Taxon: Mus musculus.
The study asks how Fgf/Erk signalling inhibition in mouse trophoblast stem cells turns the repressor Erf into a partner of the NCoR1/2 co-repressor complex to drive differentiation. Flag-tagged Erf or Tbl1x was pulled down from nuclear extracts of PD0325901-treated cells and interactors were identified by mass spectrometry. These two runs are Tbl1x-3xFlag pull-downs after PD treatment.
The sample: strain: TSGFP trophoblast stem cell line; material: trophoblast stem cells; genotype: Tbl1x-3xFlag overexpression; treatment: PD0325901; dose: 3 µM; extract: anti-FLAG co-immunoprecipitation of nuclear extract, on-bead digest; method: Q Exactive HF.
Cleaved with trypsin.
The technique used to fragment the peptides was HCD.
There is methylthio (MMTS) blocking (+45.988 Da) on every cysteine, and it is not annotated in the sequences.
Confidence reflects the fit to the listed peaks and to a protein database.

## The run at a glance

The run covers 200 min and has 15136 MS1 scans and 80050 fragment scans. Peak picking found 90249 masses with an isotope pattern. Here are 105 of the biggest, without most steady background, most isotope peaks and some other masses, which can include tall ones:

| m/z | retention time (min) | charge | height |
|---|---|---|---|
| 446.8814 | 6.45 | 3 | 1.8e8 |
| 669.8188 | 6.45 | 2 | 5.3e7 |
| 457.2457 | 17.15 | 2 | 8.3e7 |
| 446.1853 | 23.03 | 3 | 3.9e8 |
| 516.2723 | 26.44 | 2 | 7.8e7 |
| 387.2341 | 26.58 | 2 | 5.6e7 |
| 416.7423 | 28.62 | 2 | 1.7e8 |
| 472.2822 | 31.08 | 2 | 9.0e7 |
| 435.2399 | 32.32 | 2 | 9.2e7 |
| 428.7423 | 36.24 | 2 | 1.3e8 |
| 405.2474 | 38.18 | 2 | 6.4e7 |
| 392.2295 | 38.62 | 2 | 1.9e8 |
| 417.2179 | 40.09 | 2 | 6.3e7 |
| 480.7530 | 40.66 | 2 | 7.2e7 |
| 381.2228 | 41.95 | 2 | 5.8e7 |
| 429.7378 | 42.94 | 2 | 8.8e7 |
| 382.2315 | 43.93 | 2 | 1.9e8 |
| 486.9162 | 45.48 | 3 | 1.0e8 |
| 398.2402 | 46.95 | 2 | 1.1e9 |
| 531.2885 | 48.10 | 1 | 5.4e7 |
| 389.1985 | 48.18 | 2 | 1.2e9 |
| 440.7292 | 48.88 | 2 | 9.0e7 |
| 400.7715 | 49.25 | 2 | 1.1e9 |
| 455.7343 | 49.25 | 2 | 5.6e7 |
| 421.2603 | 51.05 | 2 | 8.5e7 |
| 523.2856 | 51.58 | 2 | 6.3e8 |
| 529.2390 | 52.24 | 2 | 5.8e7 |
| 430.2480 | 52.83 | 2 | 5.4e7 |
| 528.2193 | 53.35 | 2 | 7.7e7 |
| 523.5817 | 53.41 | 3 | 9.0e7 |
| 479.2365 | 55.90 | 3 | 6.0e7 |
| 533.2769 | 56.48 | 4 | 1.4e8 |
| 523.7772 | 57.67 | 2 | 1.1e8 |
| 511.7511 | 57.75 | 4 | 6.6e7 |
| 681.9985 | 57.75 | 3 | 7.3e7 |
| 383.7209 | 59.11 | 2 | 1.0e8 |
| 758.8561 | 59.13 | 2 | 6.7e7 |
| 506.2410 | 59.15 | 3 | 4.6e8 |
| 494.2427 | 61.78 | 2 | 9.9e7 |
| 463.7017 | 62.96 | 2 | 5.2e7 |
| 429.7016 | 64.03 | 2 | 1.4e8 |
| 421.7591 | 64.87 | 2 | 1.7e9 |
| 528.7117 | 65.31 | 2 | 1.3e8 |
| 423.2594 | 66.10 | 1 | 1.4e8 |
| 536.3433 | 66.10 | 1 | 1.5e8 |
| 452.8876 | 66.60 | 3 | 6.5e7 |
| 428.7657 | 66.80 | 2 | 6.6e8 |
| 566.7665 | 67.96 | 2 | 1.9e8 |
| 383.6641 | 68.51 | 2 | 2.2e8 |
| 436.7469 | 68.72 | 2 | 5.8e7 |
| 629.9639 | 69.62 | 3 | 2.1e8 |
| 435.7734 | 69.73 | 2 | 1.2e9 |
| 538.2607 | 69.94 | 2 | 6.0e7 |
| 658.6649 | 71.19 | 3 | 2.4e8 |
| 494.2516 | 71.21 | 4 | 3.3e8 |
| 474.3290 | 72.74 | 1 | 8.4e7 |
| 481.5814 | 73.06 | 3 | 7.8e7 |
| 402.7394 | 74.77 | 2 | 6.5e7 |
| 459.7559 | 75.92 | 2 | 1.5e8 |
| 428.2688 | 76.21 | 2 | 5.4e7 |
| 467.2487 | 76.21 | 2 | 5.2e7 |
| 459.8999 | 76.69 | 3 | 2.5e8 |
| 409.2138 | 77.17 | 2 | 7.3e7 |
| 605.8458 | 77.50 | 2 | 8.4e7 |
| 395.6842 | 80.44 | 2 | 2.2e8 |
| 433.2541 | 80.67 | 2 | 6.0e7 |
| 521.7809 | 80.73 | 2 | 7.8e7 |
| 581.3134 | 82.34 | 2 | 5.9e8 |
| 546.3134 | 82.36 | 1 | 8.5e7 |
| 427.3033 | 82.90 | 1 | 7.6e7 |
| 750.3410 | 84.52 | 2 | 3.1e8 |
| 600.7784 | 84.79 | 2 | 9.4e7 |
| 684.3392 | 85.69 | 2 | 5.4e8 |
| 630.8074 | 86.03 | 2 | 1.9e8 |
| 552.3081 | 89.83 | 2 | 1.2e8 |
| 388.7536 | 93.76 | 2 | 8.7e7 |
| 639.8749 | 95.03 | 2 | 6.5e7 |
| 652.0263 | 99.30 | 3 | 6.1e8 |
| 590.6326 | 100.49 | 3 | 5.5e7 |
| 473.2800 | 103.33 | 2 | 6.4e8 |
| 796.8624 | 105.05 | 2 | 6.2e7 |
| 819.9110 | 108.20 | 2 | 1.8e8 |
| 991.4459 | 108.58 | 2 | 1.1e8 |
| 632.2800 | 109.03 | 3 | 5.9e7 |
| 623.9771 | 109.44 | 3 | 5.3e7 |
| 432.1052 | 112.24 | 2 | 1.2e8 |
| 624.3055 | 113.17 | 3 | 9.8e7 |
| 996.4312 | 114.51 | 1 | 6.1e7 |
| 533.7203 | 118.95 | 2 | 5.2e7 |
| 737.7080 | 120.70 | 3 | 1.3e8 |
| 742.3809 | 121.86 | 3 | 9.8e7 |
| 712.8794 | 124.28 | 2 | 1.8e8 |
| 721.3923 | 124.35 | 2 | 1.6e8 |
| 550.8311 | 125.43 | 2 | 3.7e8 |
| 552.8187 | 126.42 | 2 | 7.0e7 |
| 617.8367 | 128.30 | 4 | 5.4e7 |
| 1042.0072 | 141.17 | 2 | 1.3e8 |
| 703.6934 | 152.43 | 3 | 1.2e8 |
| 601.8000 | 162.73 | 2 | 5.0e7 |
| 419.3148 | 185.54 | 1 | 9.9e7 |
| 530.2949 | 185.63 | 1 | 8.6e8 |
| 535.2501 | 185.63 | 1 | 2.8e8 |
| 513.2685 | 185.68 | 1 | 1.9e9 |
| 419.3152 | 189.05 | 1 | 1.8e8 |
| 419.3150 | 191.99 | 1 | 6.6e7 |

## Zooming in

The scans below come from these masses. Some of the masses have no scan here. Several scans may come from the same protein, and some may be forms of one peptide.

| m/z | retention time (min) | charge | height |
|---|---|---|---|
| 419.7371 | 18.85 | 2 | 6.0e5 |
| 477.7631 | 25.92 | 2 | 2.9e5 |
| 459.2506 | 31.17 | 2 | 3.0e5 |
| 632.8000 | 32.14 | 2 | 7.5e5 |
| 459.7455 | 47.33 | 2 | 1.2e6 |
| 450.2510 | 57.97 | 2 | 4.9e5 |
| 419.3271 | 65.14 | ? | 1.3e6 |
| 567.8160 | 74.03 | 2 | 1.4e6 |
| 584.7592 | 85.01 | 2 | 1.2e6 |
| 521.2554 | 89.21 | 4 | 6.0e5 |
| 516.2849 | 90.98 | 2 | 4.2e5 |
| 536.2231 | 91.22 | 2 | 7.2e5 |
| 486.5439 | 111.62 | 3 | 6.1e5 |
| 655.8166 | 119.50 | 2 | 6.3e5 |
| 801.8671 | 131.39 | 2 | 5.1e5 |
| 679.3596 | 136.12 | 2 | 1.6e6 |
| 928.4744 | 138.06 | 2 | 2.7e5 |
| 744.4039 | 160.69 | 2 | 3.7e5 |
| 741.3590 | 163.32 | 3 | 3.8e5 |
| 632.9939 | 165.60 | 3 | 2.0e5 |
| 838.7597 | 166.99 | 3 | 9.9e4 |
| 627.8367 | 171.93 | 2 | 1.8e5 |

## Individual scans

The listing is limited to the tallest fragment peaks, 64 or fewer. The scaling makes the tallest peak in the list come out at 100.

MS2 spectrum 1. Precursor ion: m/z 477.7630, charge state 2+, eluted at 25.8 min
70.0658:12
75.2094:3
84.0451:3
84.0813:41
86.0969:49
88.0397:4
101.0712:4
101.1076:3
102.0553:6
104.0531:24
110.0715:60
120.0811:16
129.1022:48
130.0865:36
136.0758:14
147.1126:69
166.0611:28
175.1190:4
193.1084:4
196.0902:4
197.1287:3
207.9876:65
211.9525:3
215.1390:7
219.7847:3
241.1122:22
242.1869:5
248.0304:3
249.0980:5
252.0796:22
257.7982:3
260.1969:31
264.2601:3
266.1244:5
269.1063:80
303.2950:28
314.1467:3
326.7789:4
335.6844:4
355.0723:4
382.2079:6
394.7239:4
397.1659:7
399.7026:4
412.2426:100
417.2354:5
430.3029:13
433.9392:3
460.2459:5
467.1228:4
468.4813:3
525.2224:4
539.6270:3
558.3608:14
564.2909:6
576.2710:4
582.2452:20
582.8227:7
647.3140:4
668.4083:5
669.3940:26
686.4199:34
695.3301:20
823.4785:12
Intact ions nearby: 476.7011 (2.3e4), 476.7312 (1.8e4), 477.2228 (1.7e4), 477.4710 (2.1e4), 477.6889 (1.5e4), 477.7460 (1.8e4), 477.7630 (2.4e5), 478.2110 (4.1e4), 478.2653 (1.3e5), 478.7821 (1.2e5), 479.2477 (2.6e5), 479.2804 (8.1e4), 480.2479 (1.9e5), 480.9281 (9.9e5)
Candidate peptides:
* MHQQGILK, probability 99%
Source protein: CCR4-NOT transcription complex subunit 1 (Cnot1, Q6ZQ08)
Assignments: 412.24: y7++ | 269.11: b2 | 147.11: y1 | 110.07: imm H | 86.10: imm L/I | 129.10: y1-H2O | 84.08: imm K-NH3 | 130.09: y1-NH3 | 686.42: y6 | 260.20: y2 | 669.39: y6-NH3 | 104.05: imm M | 241.11: a2 | 582.25: b5 | 695.33: b6 | 558.36: y5 | 430.30: y4 | 823.48: y7 | 397.17: b3 | 242.19: y2-H2O | 266.12: int. HQ | 525.22: b4 | 101.07: imm Q | 84.05: imm Q-NH3 | 314.15: int. QQG | 101.11: imm K

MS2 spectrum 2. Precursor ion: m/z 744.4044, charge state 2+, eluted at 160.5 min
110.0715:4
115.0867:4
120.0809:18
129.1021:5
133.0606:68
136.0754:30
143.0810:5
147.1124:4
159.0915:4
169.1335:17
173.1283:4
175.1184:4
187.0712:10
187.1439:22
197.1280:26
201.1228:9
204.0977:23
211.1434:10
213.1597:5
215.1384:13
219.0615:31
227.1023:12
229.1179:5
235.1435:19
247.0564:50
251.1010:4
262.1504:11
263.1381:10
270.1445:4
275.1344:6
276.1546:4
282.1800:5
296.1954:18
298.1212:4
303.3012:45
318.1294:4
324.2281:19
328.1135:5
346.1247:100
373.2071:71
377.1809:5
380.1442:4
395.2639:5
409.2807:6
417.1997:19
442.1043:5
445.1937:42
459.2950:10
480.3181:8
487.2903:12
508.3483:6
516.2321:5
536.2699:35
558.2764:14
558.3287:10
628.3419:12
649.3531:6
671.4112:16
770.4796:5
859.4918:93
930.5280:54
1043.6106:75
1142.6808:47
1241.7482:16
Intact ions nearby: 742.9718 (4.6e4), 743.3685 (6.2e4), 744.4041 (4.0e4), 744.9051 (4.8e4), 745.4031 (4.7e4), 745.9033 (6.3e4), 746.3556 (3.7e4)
Candidate peptides:
* CPVVLAPLLYPEK, probability 99%
Source protein: CCR4-NOT transcription complex subunit 1 (Cnot1, Q6ZQ08)
Assignments: 346.12: b3 | 859.49: y7 | 1043.61: y9 | 373.21: y3 | 930.53: y8 | 247.06: b2 | 1142.68: y10 | 445.19: b4 | 536.27: y4 | 219.06: a2 | 136.08: imm Y | 197.13: int. PV | 324.23: int. PLL | 417.20: a4 | 296.20: int. PVV | 169.13: int. PV-CO | 1241.75: y11 | 558.28: b5 | 487.29: int. PLLY | 227.10: int. PE | 211.14: int. PL | 480.32: int. PVVLA | 649.35: y5 | 409.28: int. PVVL | 328.11: b3-H2O | 129.10: y1-H2O | 395.26: int. LAPL | 213.16: int. VL | 282.18: int. LAP | 318.13: a3 | 147.11: y1 | 276.15: y2

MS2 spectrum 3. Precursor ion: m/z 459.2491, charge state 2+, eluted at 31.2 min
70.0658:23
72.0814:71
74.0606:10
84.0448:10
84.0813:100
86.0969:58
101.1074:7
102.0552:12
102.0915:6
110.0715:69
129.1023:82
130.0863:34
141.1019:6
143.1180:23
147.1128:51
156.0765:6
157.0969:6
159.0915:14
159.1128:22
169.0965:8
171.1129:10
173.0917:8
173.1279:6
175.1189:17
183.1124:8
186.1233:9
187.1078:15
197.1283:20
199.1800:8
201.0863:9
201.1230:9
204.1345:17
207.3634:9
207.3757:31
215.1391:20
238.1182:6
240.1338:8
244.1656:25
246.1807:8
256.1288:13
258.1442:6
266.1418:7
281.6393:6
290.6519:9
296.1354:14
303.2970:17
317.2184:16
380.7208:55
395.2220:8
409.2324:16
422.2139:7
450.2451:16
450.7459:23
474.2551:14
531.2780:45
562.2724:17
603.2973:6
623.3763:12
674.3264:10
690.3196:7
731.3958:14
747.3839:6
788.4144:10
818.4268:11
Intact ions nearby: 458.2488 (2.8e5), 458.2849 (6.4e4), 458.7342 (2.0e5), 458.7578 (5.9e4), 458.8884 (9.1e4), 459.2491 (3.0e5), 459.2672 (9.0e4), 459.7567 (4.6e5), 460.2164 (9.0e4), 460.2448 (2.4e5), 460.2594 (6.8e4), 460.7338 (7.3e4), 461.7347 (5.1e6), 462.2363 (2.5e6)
Candidate peptides:
* VSSLPASEK, probability 98%
Source protein: A-kinase anchor protein 9 (Akap9, Q70FJ1)
Assignments: 84.08: imm K-NH3 | 129.10: y1-H2O | 72.08: imm V | 86.10: imm L/I | 147.11: y1 | 531.28: y5 | 130.09: y1-NH3 | 70.07: imm P | 159.11: a2 | 450.25: prec-H2O++ | 187.11: b2 | 731.40: y7 | 256.13: b3-H2O | 102.06: imm E | 818.43: y8 | 84.04: imm E-H2O | 169.10: b2-H2O | 101.11: imm K | 266.14: y5++ | 258.14: y2-H2O

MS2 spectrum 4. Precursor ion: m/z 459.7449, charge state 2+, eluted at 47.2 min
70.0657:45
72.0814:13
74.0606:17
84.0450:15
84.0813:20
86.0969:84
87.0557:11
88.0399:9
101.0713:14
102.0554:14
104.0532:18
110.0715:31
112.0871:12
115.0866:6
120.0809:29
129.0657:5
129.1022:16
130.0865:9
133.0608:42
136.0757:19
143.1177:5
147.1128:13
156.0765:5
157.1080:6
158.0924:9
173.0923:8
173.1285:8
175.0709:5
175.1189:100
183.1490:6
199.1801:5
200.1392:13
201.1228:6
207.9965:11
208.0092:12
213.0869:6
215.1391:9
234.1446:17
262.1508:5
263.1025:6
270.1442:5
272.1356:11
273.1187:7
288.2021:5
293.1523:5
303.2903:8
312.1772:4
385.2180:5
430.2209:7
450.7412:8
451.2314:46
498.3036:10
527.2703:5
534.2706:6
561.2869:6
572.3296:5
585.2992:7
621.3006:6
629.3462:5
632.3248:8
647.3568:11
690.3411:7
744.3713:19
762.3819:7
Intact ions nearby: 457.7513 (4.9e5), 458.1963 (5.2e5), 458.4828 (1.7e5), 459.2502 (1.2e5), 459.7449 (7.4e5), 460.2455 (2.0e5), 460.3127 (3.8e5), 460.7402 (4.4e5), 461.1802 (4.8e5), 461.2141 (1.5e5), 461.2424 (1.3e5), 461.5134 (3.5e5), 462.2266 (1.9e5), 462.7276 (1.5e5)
Candidate peptides:
* RDILMDR, probability 99%
Source protein: CCR4-NOT transcription complex subunit 1 (Cnot1, Q6ZQ08)
Assignments: 175.12: y1 | 86.10: imm L/I | 451.23: prec-NH3++ | 744.37: b6 | 104.05: imm M | 112.09: imm R-NH3 | 272.14: b2 | 647.36: y5 | 498.30: b4 | 88.04: imm D | 158.09: y1-NH3 | 450.74: prec-H2O++ | 273.12: y2-NH3 | 762.38: y6 | 534.27: y4 | 157.11: y1-H2O | 385.22: b3 | 629.35: b5

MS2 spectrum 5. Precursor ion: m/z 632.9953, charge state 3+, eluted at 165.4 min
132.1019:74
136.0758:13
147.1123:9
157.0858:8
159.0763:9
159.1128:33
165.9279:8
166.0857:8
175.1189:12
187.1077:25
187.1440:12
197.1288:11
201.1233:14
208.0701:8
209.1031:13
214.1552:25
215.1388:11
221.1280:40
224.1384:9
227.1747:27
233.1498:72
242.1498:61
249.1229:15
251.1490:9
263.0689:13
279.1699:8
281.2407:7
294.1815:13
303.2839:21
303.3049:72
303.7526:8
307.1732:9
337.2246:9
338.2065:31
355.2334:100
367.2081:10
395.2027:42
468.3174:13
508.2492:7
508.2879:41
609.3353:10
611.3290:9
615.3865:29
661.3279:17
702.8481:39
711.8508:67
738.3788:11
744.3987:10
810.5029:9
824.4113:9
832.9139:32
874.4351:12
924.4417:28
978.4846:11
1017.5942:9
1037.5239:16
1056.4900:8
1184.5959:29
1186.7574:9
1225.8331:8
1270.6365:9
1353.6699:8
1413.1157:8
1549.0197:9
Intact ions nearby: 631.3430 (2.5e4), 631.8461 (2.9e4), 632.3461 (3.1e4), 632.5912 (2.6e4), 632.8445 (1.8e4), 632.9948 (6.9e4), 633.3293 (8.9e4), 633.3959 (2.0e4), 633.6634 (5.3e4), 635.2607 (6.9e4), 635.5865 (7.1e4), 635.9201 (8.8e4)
Candidate peptides:
* SVAHITEADLFHTIETL, probability 99%
Source protein: CCR4-NOT transcription complex subunit 1 (Cnot1, Q6ZQ08)
Assignments: 132.10: y1 | 233.15: y2 | 711.85: b13++ | 395.20: b4 | 508.29: b5 | 702.85: b13-H2O++ | 159.11: a2 | 832.91: b15++ | 1184.60: b11 | 924.44: b9 | 187.11: b2 | 661.33: b12++ | 1037.52: b10 | 209.10: int. AH | 874.44: b16-H2O++ | 215.14: y2-H2O | 738.38: b7 | 367.21: a4 | 609.34: b6 | 1270.64: y11-H2O | 251.15: int. HI

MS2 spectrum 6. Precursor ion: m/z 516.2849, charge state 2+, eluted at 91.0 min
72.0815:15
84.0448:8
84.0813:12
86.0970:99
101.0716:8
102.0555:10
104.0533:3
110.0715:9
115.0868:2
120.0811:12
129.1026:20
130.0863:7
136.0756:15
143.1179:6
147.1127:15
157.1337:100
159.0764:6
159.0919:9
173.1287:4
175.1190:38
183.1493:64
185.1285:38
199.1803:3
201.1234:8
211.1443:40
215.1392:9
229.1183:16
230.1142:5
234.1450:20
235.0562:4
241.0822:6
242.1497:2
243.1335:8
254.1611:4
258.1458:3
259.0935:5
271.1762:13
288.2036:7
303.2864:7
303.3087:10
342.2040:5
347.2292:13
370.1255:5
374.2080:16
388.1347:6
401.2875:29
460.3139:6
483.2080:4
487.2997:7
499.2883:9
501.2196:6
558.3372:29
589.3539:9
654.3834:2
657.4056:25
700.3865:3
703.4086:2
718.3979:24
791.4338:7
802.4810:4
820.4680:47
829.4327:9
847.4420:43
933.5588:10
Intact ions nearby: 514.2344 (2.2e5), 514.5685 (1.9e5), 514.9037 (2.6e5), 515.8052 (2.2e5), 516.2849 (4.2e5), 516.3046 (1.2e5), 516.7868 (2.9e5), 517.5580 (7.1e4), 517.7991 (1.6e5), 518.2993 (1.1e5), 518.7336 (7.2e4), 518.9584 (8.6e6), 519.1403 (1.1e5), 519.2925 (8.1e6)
Candidate peptides:
* ALEEELLSK, probability 99%
Source protein: A-kinase anchor protein 9 (Akap9, Q70FJ1)
Assignments: 157.13: a2 | 86.10: imm L/I | 847.44: y7 | 185.13: b2 | 718.40: y6 | 234.15: y2 | 129.10: y1-H2O | 147.11: y1 | 347.23: y3 | 84.08: imm K-NH3 | 102.06: imm E | 829.43: y7-H2O | 589.35: y5 | 84.04: imm E-H2O | 130.09: y1-NH3 | 460.31: y4 | 501.22: int. LEEE | 388.13: int. EEE | 370.13: int. EEE-H2O | 700.39: y6-H2O

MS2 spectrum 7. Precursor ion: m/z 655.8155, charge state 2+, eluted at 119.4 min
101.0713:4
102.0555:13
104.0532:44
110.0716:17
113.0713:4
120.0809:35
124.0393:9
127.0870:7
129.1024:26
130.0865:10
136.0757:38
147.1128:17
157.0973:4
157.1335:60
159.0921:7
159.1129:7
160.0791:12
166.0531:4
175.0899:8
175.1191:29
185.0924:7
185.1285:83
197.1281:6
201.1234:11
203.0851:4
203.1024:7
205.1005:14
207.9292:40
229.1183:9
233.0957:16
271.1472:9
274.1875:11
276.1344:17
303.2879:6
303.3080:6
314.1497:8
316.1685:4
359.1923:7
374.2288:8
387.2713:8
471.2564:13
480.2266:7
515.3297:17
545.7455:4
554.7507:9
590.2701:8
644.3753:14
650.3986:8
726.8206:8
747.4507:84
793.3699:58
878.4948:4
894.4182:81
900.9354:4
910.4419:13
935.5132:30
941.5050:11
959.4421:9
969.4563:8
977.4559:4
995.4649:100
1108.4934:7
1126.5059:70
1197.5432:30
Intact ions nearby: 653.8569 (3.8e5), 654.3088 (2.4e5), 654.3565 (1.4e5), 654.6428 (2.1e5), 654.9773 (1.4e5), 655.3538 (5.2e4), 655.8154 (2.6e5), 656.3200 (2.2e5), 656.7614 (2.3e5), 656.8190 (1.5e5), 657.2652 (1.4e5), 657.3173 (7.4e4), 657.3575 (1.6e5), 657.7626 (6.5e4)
Candidate peptides:
* IAMTTCEQIVR, probability 99%
Source protein: CCR4-NOT transcription complex subunit 1 (Cnot1, Q6ZQ08)
Assignments: 995.46: y8 | 185.13: b2 | 894.42: y7 | 1126.51: y9 | 157.13: a2 | 793.37: y6 | 104.05: imm M | 1197.54: y10 | 175.12: y1 | 515.33: y4 | 233.10: int. MT | 644.38: y5 | 205.10: int. MT-CO | 102.06: imm E | 274.19: y2 | 554.75: y9-H2O++ | 387.27: y3 | 175.09: int. AM-CO | 590.27: y10-H2O++ | 185.09: int. TT-H2O | 1108.49: y9-H2O | 203.10: int. TT | 316.17: b3 | 203.09: int. AM | 977.46: y8-H2O | 101.07: imm Q

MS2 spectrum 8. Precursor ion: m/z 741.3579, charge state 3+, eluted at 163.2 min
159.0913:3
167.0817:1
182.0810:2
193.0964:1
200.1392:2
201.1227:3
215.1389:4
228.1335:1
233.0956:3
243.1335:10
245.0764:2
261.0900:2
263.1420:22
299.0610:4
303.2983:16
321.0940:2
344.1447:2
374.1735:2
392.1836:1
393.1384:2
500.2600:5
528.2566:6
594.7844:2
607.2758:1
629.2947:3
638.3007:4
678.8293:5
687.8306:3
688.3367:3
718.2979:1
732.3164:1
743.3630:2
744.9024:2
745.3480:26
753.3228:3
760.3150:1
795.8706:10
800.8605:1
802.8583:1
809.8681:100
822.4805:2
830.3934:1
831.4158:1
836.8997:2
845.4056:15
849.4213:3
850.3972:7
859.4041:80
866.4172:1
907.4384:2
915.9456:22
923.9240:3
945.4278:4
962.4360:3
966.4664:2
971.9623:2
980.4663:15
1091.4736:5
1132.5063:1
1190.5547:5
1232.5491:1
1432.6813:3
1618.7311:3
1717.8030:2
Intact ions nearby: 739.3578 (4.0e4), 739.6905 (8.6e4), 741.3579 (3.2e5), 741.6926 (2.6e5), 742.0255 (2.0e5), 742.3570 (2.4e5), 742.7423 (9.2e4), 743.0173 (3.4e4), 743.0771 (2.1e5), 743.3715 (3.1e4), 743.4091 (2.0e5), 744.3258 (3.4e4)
Candidate peptides:
* IYNHPPHPTMSVDEVLEML, probability 99%
Source protein: CCR4-NOT transcription complex subunit 1 (Cnot1, Q6ZQ08)
Assignments: 809.87: b14++ | 745.35: b13++ | 263.14: y2 | 915.95: b16++ | 980.47: b17++ | 243.13: int. LE | 850.40: b15-H2O++ | 528.26: b4 | 500.26: a4 | 678.83: b12-H2O++ | 638.30: b11++ | 215.14: int. LE-CO | 233.10: int. TM | 629.29: b11-H2O++ | 688.34: b12++ iso1 | 1618.73: b14 | 687.83: b12++ | 971.96: b17-NH3++ | 374.17: b3-NH3 | 594.78: b10++ | 1717.80: b15 | 344.14: int. VDE | 245.08: int. DE | 261.09: int. EM | 907.44: b16-NH3++ | 800.86: b14-H2O++ | 830.39: y7-H2O | 392.18: y3

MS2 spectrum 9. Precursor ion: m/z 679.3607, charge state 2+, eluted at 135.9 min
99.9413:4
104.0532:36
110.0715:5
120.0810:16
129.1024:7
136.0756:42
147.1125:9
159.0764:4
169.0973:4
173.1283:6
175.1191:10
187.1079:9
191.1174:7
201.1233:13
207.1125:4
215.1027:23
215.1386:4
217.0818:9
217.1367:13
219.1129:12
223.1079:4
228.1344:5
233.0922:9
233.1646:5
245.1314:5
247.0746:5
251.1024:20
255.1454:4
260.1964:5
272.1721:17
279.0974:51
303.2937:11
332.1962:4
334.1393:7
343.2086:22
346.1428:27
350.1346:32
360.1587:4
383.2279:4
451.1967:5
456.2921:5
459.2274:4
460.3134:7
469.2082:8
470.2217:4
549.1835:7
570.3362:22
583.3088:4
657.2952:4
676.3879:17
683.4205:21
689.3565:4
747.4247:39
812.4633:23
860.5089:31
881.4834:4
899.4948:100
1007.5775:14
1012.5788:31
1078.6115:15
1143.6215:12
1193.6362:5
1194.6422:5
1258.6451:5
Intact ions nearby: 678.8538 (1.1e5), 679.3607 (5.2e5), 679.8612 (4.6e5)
Candidate peptides:
* VDMLSEINIAPR, probability 99%
Source protein: CCR4-NOT transcription complex subunit 1 (Cnot1, Q6ZQ08)
Assignments: 899.49: y8 | 104.05: imm M | 1012.58: y9 | 346.14: b3 | 215.10: b2 | 812.46: y7 | 570.34: y5 | 343.21: y3 | 683.42: y6 | 272.17: y2 | 201.12: int. LS | 217.14: int. ML-CO | 1143.62: y10 | 175.12: y1 | 217.08: int. SE | 187.11: a2 | 173.13: int. LS-CO | 1258.65: y11 | 247.07: int. DM | 245.13: int. ML | 456.29: y4 | 228.13: int. IN | 360.16: int. DML | 169.10: int. AP | 881.48: y8-H2O | 255.15: y2-NH3 | 459.23: b4 | 657.30: b6-H2O

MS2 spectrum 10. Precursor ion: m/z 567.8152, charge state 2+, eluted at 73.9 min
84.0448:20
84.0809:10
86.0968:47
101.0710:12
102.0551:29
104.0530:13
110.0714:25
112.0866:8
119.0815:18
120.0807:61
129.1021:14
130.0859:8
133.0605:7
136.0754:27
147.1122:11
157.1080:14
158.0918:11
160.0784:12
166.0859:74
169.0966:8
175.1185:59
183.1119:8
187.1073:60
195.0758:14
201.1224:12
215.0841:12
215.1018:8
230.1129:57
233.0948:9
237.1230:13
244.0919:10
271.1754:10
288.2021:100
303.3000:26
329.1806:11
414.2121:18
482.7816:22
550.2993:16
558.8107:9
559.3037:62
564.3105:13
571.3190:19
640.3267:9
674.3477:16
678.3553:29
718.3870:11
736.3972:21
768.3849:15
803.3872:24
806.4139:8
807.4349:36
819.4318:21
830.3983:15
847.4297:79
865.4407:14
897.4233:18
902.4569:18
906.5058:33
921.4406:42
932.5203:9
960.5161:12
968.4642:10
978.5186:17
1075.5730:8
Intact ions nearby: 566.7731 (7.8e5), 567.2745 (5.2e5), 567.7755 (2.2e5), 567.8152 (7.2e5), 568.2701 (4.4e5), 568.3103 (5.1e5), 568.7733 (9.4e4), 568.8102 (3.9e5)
Candidate peptides:
* RLATEFELR, probability 99%
Source protein: CCR4-NOT transcription complex subunit 1 (Cnot1, Q6ZQ08)
Assignments: 288.20: y2 | 847.43: b7 | 559.30: prec-NH3++ | 120.08: imm F | 175.12: y1 | 86.10: imm L/I | 102.06: imm E | 819.43: a7 | 84.04: imm E-H2O | 571.32: b5 | 978.52: y8 | 830.40: b7-NH3 | 157.11: y1-H2O | 865.44: y7 | 564.31: y4 | 960.52: b8 | 158.09: y1-NH3 | 718.39: b6 | 271.18: y2-NH3 | 558.81: prec-H2O++ | 932.52: a8 | 112.09: imm R-NH3

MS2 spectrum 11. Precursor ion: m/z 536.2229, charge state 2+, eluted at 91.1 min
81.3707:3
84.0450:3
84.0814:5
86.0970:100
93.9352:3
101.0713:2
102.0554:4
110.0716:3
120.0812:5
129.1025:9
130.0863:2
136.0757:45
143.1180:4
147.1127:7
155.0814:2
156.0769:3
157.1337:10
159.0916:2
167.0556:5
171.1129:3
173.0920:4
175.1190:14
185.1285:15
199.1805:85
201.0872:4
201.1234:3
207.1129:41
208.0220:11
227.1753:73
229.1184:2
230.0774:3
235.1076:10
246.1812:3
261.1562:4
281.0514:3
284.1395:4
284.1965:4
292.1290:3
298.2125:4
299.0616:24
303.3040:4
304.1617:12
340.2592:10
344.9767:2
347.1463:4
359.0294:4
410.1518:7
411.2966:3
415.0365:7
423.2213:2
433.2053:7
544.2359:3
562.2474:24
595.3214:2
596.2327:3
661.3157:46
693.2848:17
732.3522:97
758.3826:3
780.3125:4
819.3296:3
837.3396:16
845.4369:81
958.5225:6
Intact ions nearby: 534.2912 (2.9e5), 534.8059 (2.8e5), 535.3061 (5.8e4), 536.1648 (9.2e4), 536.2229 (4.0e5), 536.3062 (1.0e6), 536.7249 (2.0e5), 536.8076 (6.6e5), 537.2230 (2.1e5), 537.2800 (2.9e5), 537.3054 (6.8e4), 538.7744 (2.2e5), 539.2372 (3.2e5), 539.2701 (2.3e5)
Candidate peptides:
* AYGSPWCNK, probability 99%
Source protein: CCR4-NOT transcription complex subunit 1 (Cnot1, Q6ZQ08)
Assignments: 136.08: imm Y | 207.11: a2 | 693.28: y5 | 837.34: y7 | 235.11: b2 | 129.10: y1-H2O | 410.15: y3 | 147.11: y1 | 84.08: imm K-NH3 | 347.15: y5++ | 261.16: y2 | 780.31: y6 | 292.13: b3 | 819.33: y7-H2O | 596.23: y4 | 130.09: y1-NH3 | 159.09: imm W
Further peaks fit a co-eluting peptide: LLIAVEEER/2 at m/z 536.31, with 175.12: y1 | 227.18: b2 | 304.16: y2 | 340.26: b3 | 411.30: b4 | 433.21: y3 | 562.25: y4 | 661.32: y5 | 732.35: y6 | 845.44: y7 | 958.52: y8

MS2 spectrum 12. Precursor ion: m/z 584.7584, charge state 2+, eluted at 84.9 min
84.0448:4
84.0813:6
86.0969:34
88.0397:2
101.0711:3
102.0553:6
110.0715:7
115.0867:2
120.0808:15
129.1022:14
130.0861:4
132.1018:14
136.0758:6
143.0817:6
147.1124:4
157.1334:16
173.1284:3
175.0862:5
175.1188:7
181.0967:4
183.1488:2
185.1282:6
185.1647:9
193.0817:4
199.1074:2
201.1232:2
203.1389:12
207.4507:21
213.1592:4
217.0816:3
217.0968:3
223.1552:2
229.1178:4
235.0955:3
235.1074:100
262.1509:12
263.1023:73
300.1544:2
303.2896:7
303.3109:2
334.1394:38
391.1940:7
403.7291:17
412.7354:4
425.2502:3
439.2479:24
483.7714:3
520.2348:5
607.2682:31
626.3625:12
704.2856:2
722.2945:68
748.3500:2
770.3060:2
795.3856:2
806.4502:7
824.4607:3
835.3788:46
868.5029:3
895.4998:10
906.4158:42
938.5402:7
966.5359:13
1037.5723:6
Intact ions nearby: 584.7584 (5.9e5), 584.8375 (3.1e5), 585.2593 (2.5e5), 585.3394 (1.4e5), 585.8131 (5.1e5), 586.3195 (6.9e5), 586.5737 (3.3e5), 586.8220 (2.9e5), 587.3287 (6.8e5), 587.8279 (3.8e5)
Candidate peptides:
* DFALDSEESR, probability 99%
Source protein: CCR4-NOT transcription complex subunit 1 (Cnot1, Q6ZQ08)
Assignments: 235.11: a2 | 263.10: b2 | 722.29: y6 | 835.38: y7 | 906.42: y8 | 334.14: b3 | 86.10: imm L/I | 607.27: y5 | 157.13: int. AL-CO | 120.08: imm F | 262.15: y2 | 175.12: y1 | 391.19: y3 | 185.13: int. AL | 102.06: imm E | 520.23: y4 | 84.04: imm E-H2O | 229.12: int. LD | 217.08: int. SE | 704.29: y6-H2O | 88.04: a1 | 300.15: int. ALD | 201.12: int. LD-CO

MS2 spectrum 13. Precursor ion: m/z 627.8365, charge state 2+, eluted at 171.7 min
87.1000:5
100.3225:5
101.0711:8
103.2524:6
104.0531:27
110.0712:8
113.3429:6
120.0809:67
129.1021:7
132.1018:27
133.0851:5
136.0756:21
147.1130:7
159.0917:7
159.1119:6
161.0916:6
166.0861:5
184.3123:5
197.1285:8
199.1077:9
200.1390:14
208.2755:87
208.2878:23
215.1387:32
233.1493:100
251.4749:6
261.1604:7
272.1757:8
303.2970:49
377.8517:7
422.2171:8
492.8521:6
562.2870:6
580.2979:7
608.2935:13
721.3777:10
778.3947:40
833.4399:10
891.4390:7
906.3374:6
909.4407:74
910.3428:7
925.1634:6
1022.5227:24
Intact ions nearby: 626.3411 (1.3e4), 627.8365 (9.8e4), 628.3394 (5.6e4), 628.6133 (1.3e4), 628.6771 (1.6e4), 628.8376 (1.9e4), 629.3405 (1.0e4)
Candidate peptides:
* NLGHWLGMITL, probability 99%
Source protein: CCR4-NOT transcription complex subunit 1 (Cnot1, Q6ZQ08)
Assignments: 233.15: y2 | 909.44: b8 | 778.39: b7 | 215.14: y2-H2O | 132.10: y1 | 104.05: imm M | 1022.52: b9 | 200.14: a2 | 608.29: b5 | 721.38: b6 | 110.07: imm H | 422.22: b4 | 580.30: a5 | 159.09: imm W | 562.29: b10++

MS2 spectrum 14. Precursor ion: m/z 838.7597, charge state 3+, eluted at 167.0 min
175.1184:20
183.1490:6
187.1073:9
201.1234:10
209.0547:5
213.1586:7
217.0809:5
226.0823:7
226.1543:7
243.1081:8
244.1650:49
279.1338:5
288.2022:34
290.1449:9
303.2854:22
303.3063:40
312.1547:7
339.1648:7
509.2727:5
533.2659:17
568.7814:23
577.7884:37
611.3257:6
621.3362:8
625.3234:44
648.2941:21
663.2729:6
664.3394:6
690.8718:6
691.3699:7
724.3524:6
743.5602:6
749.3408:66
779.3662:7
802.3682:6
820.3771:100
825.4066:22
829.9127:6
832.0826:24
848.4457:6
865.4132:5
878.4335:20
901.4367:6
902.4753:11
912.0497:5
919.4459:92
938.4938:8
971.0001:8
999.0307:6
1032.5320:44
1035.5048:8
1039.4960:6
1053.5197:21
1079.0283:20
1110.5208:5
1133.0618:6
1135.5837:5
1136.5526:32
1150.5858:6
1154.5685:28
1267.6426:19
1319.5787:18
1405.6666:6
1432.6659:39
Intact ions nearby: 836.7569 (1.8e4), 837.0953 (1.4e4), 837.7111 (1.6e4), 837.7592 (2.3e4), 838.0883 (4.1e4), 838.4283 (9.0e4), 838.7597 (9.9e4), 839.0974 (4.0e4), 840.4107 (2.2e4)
Candidate peptides:
* DVPPSIN[Deamidated]TTNIDTLLVATDQTER, probability 90%
Source protein: CCR4-NOT transcription complex subunit 1 (Cnot1, Q6ZQ08)
Assignments: 820.38: y7 | 919.45: y8 | 749.34: y6 | 1032.53: y9 | 1136.55: b11-NH3 | 1053.52: y19++ | 648.29: y5 | 175.12: y1 | 533.27: y4 | 201.12: int. SI | 187.11: a2 | 312.15: b3 | 213.16: int. LV | 901.44: y8-H2O | 802.37: y7-H2O | 1150.59: y21++ | 724.35: b7 | 217.08: int. N[Deamidated]T

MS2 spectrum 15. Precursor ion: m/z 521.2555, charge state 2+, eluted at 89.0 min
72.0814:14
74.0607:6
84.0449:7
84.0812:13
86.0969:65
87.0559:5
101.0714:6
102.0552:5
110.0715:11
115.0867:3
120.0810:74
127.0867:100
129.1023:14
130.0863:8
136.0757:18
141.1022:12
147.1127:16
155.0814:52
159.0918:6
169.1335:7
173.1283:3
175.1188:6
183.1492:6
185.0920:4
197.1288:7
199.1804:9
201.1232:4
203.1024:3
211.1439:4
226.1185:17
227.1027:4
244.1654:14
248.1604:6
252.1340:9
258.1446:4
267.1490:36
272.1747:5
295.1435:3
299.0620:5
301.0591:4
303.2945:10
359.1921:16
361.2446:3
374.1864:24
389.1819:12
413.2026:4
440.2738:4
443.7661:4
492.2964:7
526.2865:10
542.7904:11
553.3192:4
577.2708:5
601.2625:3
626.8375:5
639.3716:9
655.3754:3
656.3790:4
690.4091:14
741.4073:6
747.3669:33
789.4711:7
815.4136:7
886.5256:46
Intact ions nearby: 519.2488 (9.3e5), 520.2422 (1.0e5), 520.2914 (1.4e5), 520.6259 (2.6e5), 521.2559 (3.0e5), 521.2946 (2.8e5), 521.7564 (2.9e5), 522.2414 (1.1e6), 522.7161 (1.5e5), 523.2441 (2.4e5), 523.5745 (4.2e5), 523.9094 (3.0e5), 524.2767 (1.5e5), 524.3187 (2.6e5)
Candidate peptides: not identified

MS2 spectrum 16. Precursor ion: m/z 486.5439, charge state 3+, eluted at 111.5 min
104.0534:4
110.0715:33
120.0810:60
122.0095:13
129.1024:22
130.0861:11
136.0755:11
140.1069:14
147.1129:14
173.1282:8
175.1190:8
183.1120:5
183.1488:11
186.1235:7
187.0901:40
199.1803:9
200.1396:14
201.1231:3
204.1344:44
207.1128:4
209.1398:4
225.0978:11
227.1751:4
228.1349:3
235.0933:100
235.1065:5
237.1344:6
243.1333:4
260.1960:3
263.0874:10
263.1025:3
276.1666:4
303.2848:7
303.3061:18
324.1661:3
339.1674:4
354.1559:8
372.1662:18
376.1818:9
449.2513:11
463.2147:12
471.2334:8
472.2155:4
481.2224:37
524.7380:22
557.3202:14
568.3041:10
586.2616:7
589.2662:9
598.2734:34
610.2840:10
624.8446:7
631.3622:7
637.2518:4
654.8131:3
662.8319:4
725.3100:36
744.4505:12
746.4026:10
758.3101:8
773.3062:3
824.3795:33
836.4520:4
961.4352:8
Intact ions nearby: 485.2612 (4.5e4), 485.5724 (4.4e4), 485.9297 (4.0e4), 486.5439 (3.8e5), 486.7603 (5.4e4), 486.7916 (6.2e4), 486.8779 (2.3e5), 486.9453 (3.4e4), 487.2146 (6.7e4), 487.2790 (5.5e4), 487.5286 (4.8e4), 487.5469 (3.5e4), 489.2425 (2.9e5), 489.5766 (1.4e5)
Candidate peptides:
* CLFSHVDFSGDGK, probability 99%
Source protein: CCR4-NOT transcription complex subunit 1 (Cnot1, Q6ZQ08)
Assignments: 235.09: a2 | 120.08: imm F | 204.13: y2 | 481.22: y9++ | 725.31: y7 | 598.27: y11++ | 824.38: y8 | 110.07: imm H | 524.74: y10++ | 129.10: y1-H2O | 372.17: int. FSH | 147.11: y1 | 122.01: a1 | 463.21: y5 | 225.10: int. SH | 130.09: y1-NH3 | 263.09: b2 | 610.28: y6 | 589.27: y11-H2O++ | 376.18: y4 | 961.44: y9 | 354.16: y7-H2O++ | 471.23: int. FSHV | 186.12: y2-H2O | 237.13: int. HV | 235.11: int. FS | 209.14: int. HV-CO | 472.22: y9-H2O++ | 207.11: int. FS-CO | 654.81: y12++ | 324.17: int. SHV | 263.10: int. DF

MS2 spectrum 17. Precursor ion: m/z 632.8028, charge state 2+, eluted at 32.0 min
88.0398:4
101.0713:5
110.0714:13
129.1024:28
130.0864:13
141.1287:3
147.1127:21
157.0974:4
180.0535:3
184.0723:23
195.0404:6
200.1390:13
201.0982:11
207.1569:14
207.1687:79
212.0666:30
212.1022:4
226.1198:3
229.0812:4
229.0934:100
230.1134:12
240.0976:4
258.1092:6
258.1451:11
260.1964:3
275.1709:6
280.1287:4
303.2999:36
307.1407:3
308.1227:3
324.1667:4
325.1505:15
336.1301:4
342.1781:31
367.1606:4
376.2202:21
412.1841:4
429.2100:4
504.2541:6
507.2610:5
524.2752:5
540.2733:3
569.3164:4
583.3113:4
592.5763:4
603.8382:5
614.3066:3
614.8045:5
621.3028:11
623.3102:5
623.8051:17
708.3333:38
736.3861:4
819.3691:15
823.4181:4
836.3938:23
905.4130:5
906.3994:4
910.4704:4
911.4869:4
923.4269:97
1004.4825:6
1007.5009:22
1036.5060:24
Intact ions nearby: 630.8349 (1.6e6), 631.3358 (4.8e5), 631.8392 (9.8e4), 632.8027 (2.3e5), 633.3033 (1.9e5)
Candidate peptides:
* NNLSQSNMTQK, probability 99%
Source protein: CCR4-NOT transcription complex subunit 1 (Cnot1, Q6ZQ08)
Assignments: 229.09: b2 | 923.43: y8 | 708.33: y6 | 342.18: b3 | 212.07: b2-NH3 | 129.10: y1-H2O | 1036.51: y9 | 836.39: y7 | 376.22: y3 | 147.11: y1 | 325.15: b3-NH3 | 819.37: y7-NH3 | 130.09: y1-NH3 | 230.11: int. TQ | 201.10: a2 | 258.15: y2-NH3 | 621.30: y5 | 275.17: y2 | 507.26: y4 | 905.41: y8-H2O | 101.07: imm Q | 212.10: int. TQ-H2O | 906.40: y8-NH3 | 429.21: b4 | 324.17: b3-H2O | 412.18: b4-NH3

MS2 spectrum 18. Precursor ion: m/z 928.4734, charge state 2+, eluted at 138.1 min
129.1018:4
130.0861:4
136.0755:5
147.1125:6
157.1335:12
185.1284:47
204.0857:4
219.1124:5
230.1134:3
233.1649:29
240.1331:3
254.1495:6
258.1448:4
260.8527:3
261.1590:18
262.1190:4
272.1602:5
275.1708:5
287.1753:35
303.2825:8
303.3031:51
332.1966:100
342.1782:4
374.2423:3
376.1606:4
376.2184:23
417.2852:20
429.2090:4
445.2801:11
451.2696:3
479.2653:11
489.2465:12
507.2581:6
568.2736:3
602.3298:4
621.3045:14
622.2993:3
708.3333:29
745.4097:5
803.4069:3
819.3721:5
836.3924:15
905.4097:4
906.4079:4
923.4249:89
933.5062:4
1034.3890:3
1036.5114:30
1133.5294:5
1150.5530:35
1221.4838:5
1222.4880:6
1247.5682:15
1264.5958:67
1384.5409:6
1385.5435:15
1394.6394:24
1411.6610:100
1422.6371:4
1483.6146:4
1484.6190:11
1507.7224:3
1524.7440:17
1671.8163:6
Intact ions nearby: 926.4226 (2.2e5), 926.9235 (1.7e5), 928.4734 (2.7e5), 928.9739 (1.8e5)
Relative to scan 17, the neutral mass is about 591.34 Da heavier. Recurring here: scan 17's y2, y3, y4, y5, y6, y7, y8 and y9.
Candidate peptides:
* IAFIFNNLSQSNMTQK, probability 99%
Source protein: CCR4-NOT transcription complex subunit 1 (Cnot1, Q6ZQ08)
Assignments: 332.20: b3 | 1411.66: y12 | 923.42: y8 | 1264.60: y11 | 185.13: b2 | 1150.55: y10 | 1036.51: y9 | 708.33: y6 | 233.16: int. FI-CO | 1394.64: y12-NH3 | 376.22: y3 | 417.29: a4 | 261.16: int. FI | 1524.74: y13 | 836.39: y7 | 1247.57: y11-NH3 | 621.30: y5 | 489.25: y4-H2O | 157.13: a2 | 479.27: int. AFIF | 445.28: b4 | 147.11: y1 | 1671.82: y14 | 507.26: y4 | 819.37: y7-NH3 | 219.11: int. AF | 1133.53: y10-NH3 | 275.17: y2 | 906.41: y8-H2O iso1 | 258.14: y2-NH3 | 129.10: y1-H2O | 262.12: int. FN | 905.41: y8-H2O | 429.21: int. NNLS | 376.16: int. FNN | 130.09: y1-NH3 | 342.18: int. NNL | 1507.72: y13-NH3 | 803.41: b7-NH3 | 230.11: int. TQ

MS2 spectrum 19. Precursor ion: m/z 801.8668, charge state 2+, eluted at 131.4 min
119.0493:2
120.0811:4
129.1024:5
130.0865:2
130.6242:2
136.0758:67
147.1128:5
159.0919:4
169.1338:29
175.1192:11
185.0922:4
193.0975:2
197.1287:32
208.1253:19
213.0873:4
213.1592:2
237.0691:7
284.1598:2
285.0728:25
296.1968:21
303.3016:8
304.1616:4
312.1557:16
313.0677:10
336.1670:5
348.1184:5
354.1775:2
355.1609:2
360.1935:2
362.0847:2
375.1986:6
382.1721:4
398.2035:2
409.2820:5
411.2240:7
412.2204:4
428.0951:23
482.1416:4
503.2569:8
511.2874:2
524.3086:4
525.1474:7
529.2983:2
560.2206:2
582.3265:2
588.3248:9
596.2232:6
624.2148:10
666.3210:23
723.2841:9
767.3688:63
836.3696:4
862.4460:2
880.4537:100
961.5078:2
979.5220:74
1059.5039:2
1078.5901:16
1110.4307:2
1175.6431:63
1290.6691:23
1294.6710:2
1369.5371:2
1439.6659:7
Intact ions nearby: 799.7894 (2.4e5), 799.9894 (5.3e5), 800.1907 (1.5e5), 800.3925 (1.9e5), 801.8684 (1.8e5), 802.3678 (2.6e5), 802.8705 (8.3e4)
Candidate peptides:
* YCDPVVLTYQAER, probability 99%
Source protein: CCR4-NOT transcription complex subunit 1 (Cnot1, Q6ZQ08)
Assignments: 880.45: y7 | 979.52: y8 | 136.08: imm Y | 1175.64: y10 | 767.37: y6 | 197.13: int. PV | 169.13: int. PV-CO | 285.07: a2 | 666.32: y5 | 428.10: b3 | 1290.67: y11 | 296.20: int. PVV | 1078.59: y9 | 312.16: int. DPV | 175.12: y1 | 624.21: b5 | 313.07: b2 | 588.32: y10++ | 723.28: b6 | 503.26: y4 | 411.22: int. DPVV | 1439.67: y12 | 525.15: b4 | 596.22: a5 | 375.20: y3 | 409.28: int. PVVL | 213.09: int. DP | 304.16: y2 | 185.09: int. DP-CO | 836.37: b7 | 362.08: int. CDP | 961.51: y8-H2O | 862.45: y7-H2O | 213.16: int. VL

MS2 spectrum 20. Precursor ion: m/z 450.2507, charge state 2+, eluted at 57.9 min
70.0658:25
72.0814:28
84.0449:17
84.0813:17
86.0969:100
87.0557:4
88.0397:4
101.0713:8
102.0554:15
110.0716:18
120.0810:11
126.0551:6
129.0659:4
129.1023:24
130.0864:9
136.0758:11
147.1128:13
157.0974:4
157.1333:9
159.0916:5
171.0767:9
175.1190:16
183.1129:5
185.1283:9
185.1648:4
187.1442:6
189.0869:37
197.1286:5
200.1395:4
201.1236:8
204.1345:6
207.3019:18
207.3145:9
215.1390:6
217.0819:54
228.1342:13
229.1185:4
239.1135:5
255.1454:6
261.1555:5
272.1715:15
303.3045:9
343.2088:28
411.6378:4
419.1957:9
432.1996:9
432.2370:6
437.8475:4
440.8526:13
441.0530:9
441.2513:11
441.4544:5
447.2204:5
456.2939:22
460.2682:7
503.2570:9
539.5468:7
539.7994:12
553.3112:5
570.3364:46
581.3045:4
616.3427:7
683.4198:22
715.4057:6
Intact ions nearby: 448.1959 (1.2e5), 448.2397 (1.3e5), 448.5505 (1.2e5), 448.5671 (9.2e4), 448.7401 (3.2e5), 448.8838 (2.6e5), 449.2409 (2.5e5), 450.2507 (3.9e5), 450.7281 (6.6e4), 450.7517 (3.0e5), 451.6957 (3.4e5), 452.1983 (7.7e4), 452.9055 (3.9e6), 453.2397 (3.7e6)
Compared with scan 9, this peptide measures about 458.22 Da lighter. Shared peaks include that scan's y1, y2, y3, y4, y5 and y6.
Candidate peptides:
* SEINIAPR, probability 99%
Source protein: CCR4-NOT transcription complex subunit 1 (Cnot1, Q6ZQ08)
Assignments: 86.10: imm L/I | 217.08: b2 | 570.34: y5 | 189.09: a2 | 343.21: y3 | 70.07: imm P | 456.29: y4 | 683.42: y6 | 84.04: imm E-H2O | 175.12: y1 | 272.17: y2 | 102.06: imm E | 228.13: int. IN | 185.13: int. IA | 157.13: int. IA-CO | 255.15: y2-NH3 | 553.31: y5-NH3 | 87.06: imm N | 200.14: int. IN-CO

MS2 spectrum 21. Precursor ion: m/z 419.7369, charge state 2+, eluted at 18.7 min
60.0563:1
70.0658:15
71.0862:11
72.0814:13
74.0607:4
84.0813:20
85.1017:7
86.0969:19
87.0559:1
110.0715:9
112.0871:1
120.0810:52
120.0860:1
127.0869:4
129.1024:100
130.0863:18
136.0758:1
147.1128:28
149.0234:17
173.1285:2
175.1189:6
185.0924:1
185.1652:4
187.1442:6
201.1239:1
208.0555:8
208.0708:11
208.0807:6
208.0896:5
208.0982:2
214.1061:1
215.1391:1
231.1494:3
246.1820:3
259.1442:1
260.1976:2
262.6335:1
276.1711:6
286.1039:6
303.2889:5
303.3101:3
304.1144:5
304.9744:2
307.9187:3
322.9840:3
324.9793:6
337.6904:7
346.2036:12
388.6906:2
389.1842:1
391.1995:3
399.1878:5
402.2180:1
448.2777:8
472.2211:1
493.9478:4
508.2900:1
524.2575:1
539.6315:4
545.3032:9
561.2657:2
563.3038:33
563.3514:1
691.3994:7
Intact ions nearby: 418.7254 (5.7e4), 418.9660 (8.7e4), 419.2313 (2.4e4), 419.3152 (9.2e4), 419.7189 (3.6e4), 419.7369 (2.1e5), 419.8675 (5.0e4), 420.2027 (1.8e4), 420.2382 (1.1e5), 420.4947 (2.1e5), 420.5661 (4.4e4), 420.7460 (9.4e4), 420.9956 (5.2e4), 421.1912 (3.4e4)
Candidate peptides:
* FKDSTIK, probability 99%
Source protein: CCR4-NOT transcription complex subunit 1 (Cnot1, Q6ZQ08)
Assignments: 129.10: y1-H2O | 120.08: imm F | 563.30: y5 | 147.11: y1 | 84.08: imm K-NH3 | 86.10: imm L/I | 130.09: y1-NH3 | 346.20: y6++ | 448.28: y4 | 337.69: y6-NH3++ | 691.40: y6 | 276.17: b2 | 286.10: int. DST-H2O | 304.11: int. DST | 74.06: imm T | 391.20: b3 | 260.20: y2 | 561.27: b5-H2O | 259.14: b2-NH3

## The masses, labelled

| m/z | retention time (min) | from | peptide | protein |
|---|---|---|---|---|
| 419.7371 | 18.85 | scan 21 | FKDSTIK | Cnot1 |
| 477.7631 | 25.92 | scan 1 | MHQQGILK | Cnot1 |
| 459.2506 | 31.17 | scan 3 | VSSLPASEK | Akap9 |
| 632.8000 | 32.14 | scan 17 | NNLSQSNMTQK | Cnot1 |
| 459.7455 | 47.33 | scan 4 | RDILMDR | Cnot1 |
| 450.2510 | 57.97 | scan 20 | SEINIAPR | Cnot1 |
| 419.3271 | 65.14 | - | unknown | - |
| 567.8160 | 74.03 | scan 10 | RLATEFELR | Cnot1 |
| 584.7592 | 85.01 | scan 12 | DFALDSEESR | Cnot1 |
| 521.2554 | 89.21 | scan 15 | unknown | - |
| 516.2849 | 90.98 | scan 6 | ALEEELLSK | Akap9 |
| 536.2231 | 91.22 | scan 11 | AYGSPWCNK | Cnot1 |
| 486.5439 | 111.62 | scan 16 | CLFSHVDFSGDGK | Cnot1 |
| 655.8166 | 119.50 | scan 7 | IAMTTCEQIVR | Cnot1 |
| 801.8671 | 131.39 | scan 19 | YCDPVVLTYQAER | Cnot1 |
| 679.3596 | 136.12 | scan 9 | VDMLSEINIAPR | Cnot1 |
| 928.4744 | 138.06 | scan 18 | IAFIFNNLSQSNMTQK | Cnot1 |
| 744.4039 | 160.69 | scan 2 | CPVVLAPLLYPEK | Cnot1 |
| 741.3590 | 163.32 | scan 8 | IYNHPPHPTMSVDEVLEML | Cnot1 |
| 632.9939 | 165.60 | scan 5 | SVAHITEADLFHTIETL | Cnot1 |
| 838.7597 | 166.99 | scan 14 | DVPPSIN[Deamidated]TTNIDTLLVATDQTER | Cnot1 |
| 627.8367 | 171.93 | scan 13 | NLGHWLGMITL | Cnot1 |

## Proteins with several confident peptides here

- Scans 1, 2, 4, 5, 7, 8, 9, 10, 11, 12, 13, 14, 16, 17, 18, 19, 20 and 21: 18 peptides of CCR4-NOT transcription complex subunit 1 (Cnot1, Q6ZQ08). These scans cover residues 50-62, 219-238, 854-872, 875-881, 1064-1086, 1098-1113, 1193-1203, 1414-1424, 1426-1435, 1521-1529, 1539-1551, 1699-1707, 1774-1790, 1882-1889 and 2151-2162 of its 2375 residues.
- Scans 3 and 6: 2 peptides of A-kinase anchor protein 9 (Akap9, Q70FJ1). These scans cover residues 874-882 and 1286-1294 of its 3797 residues.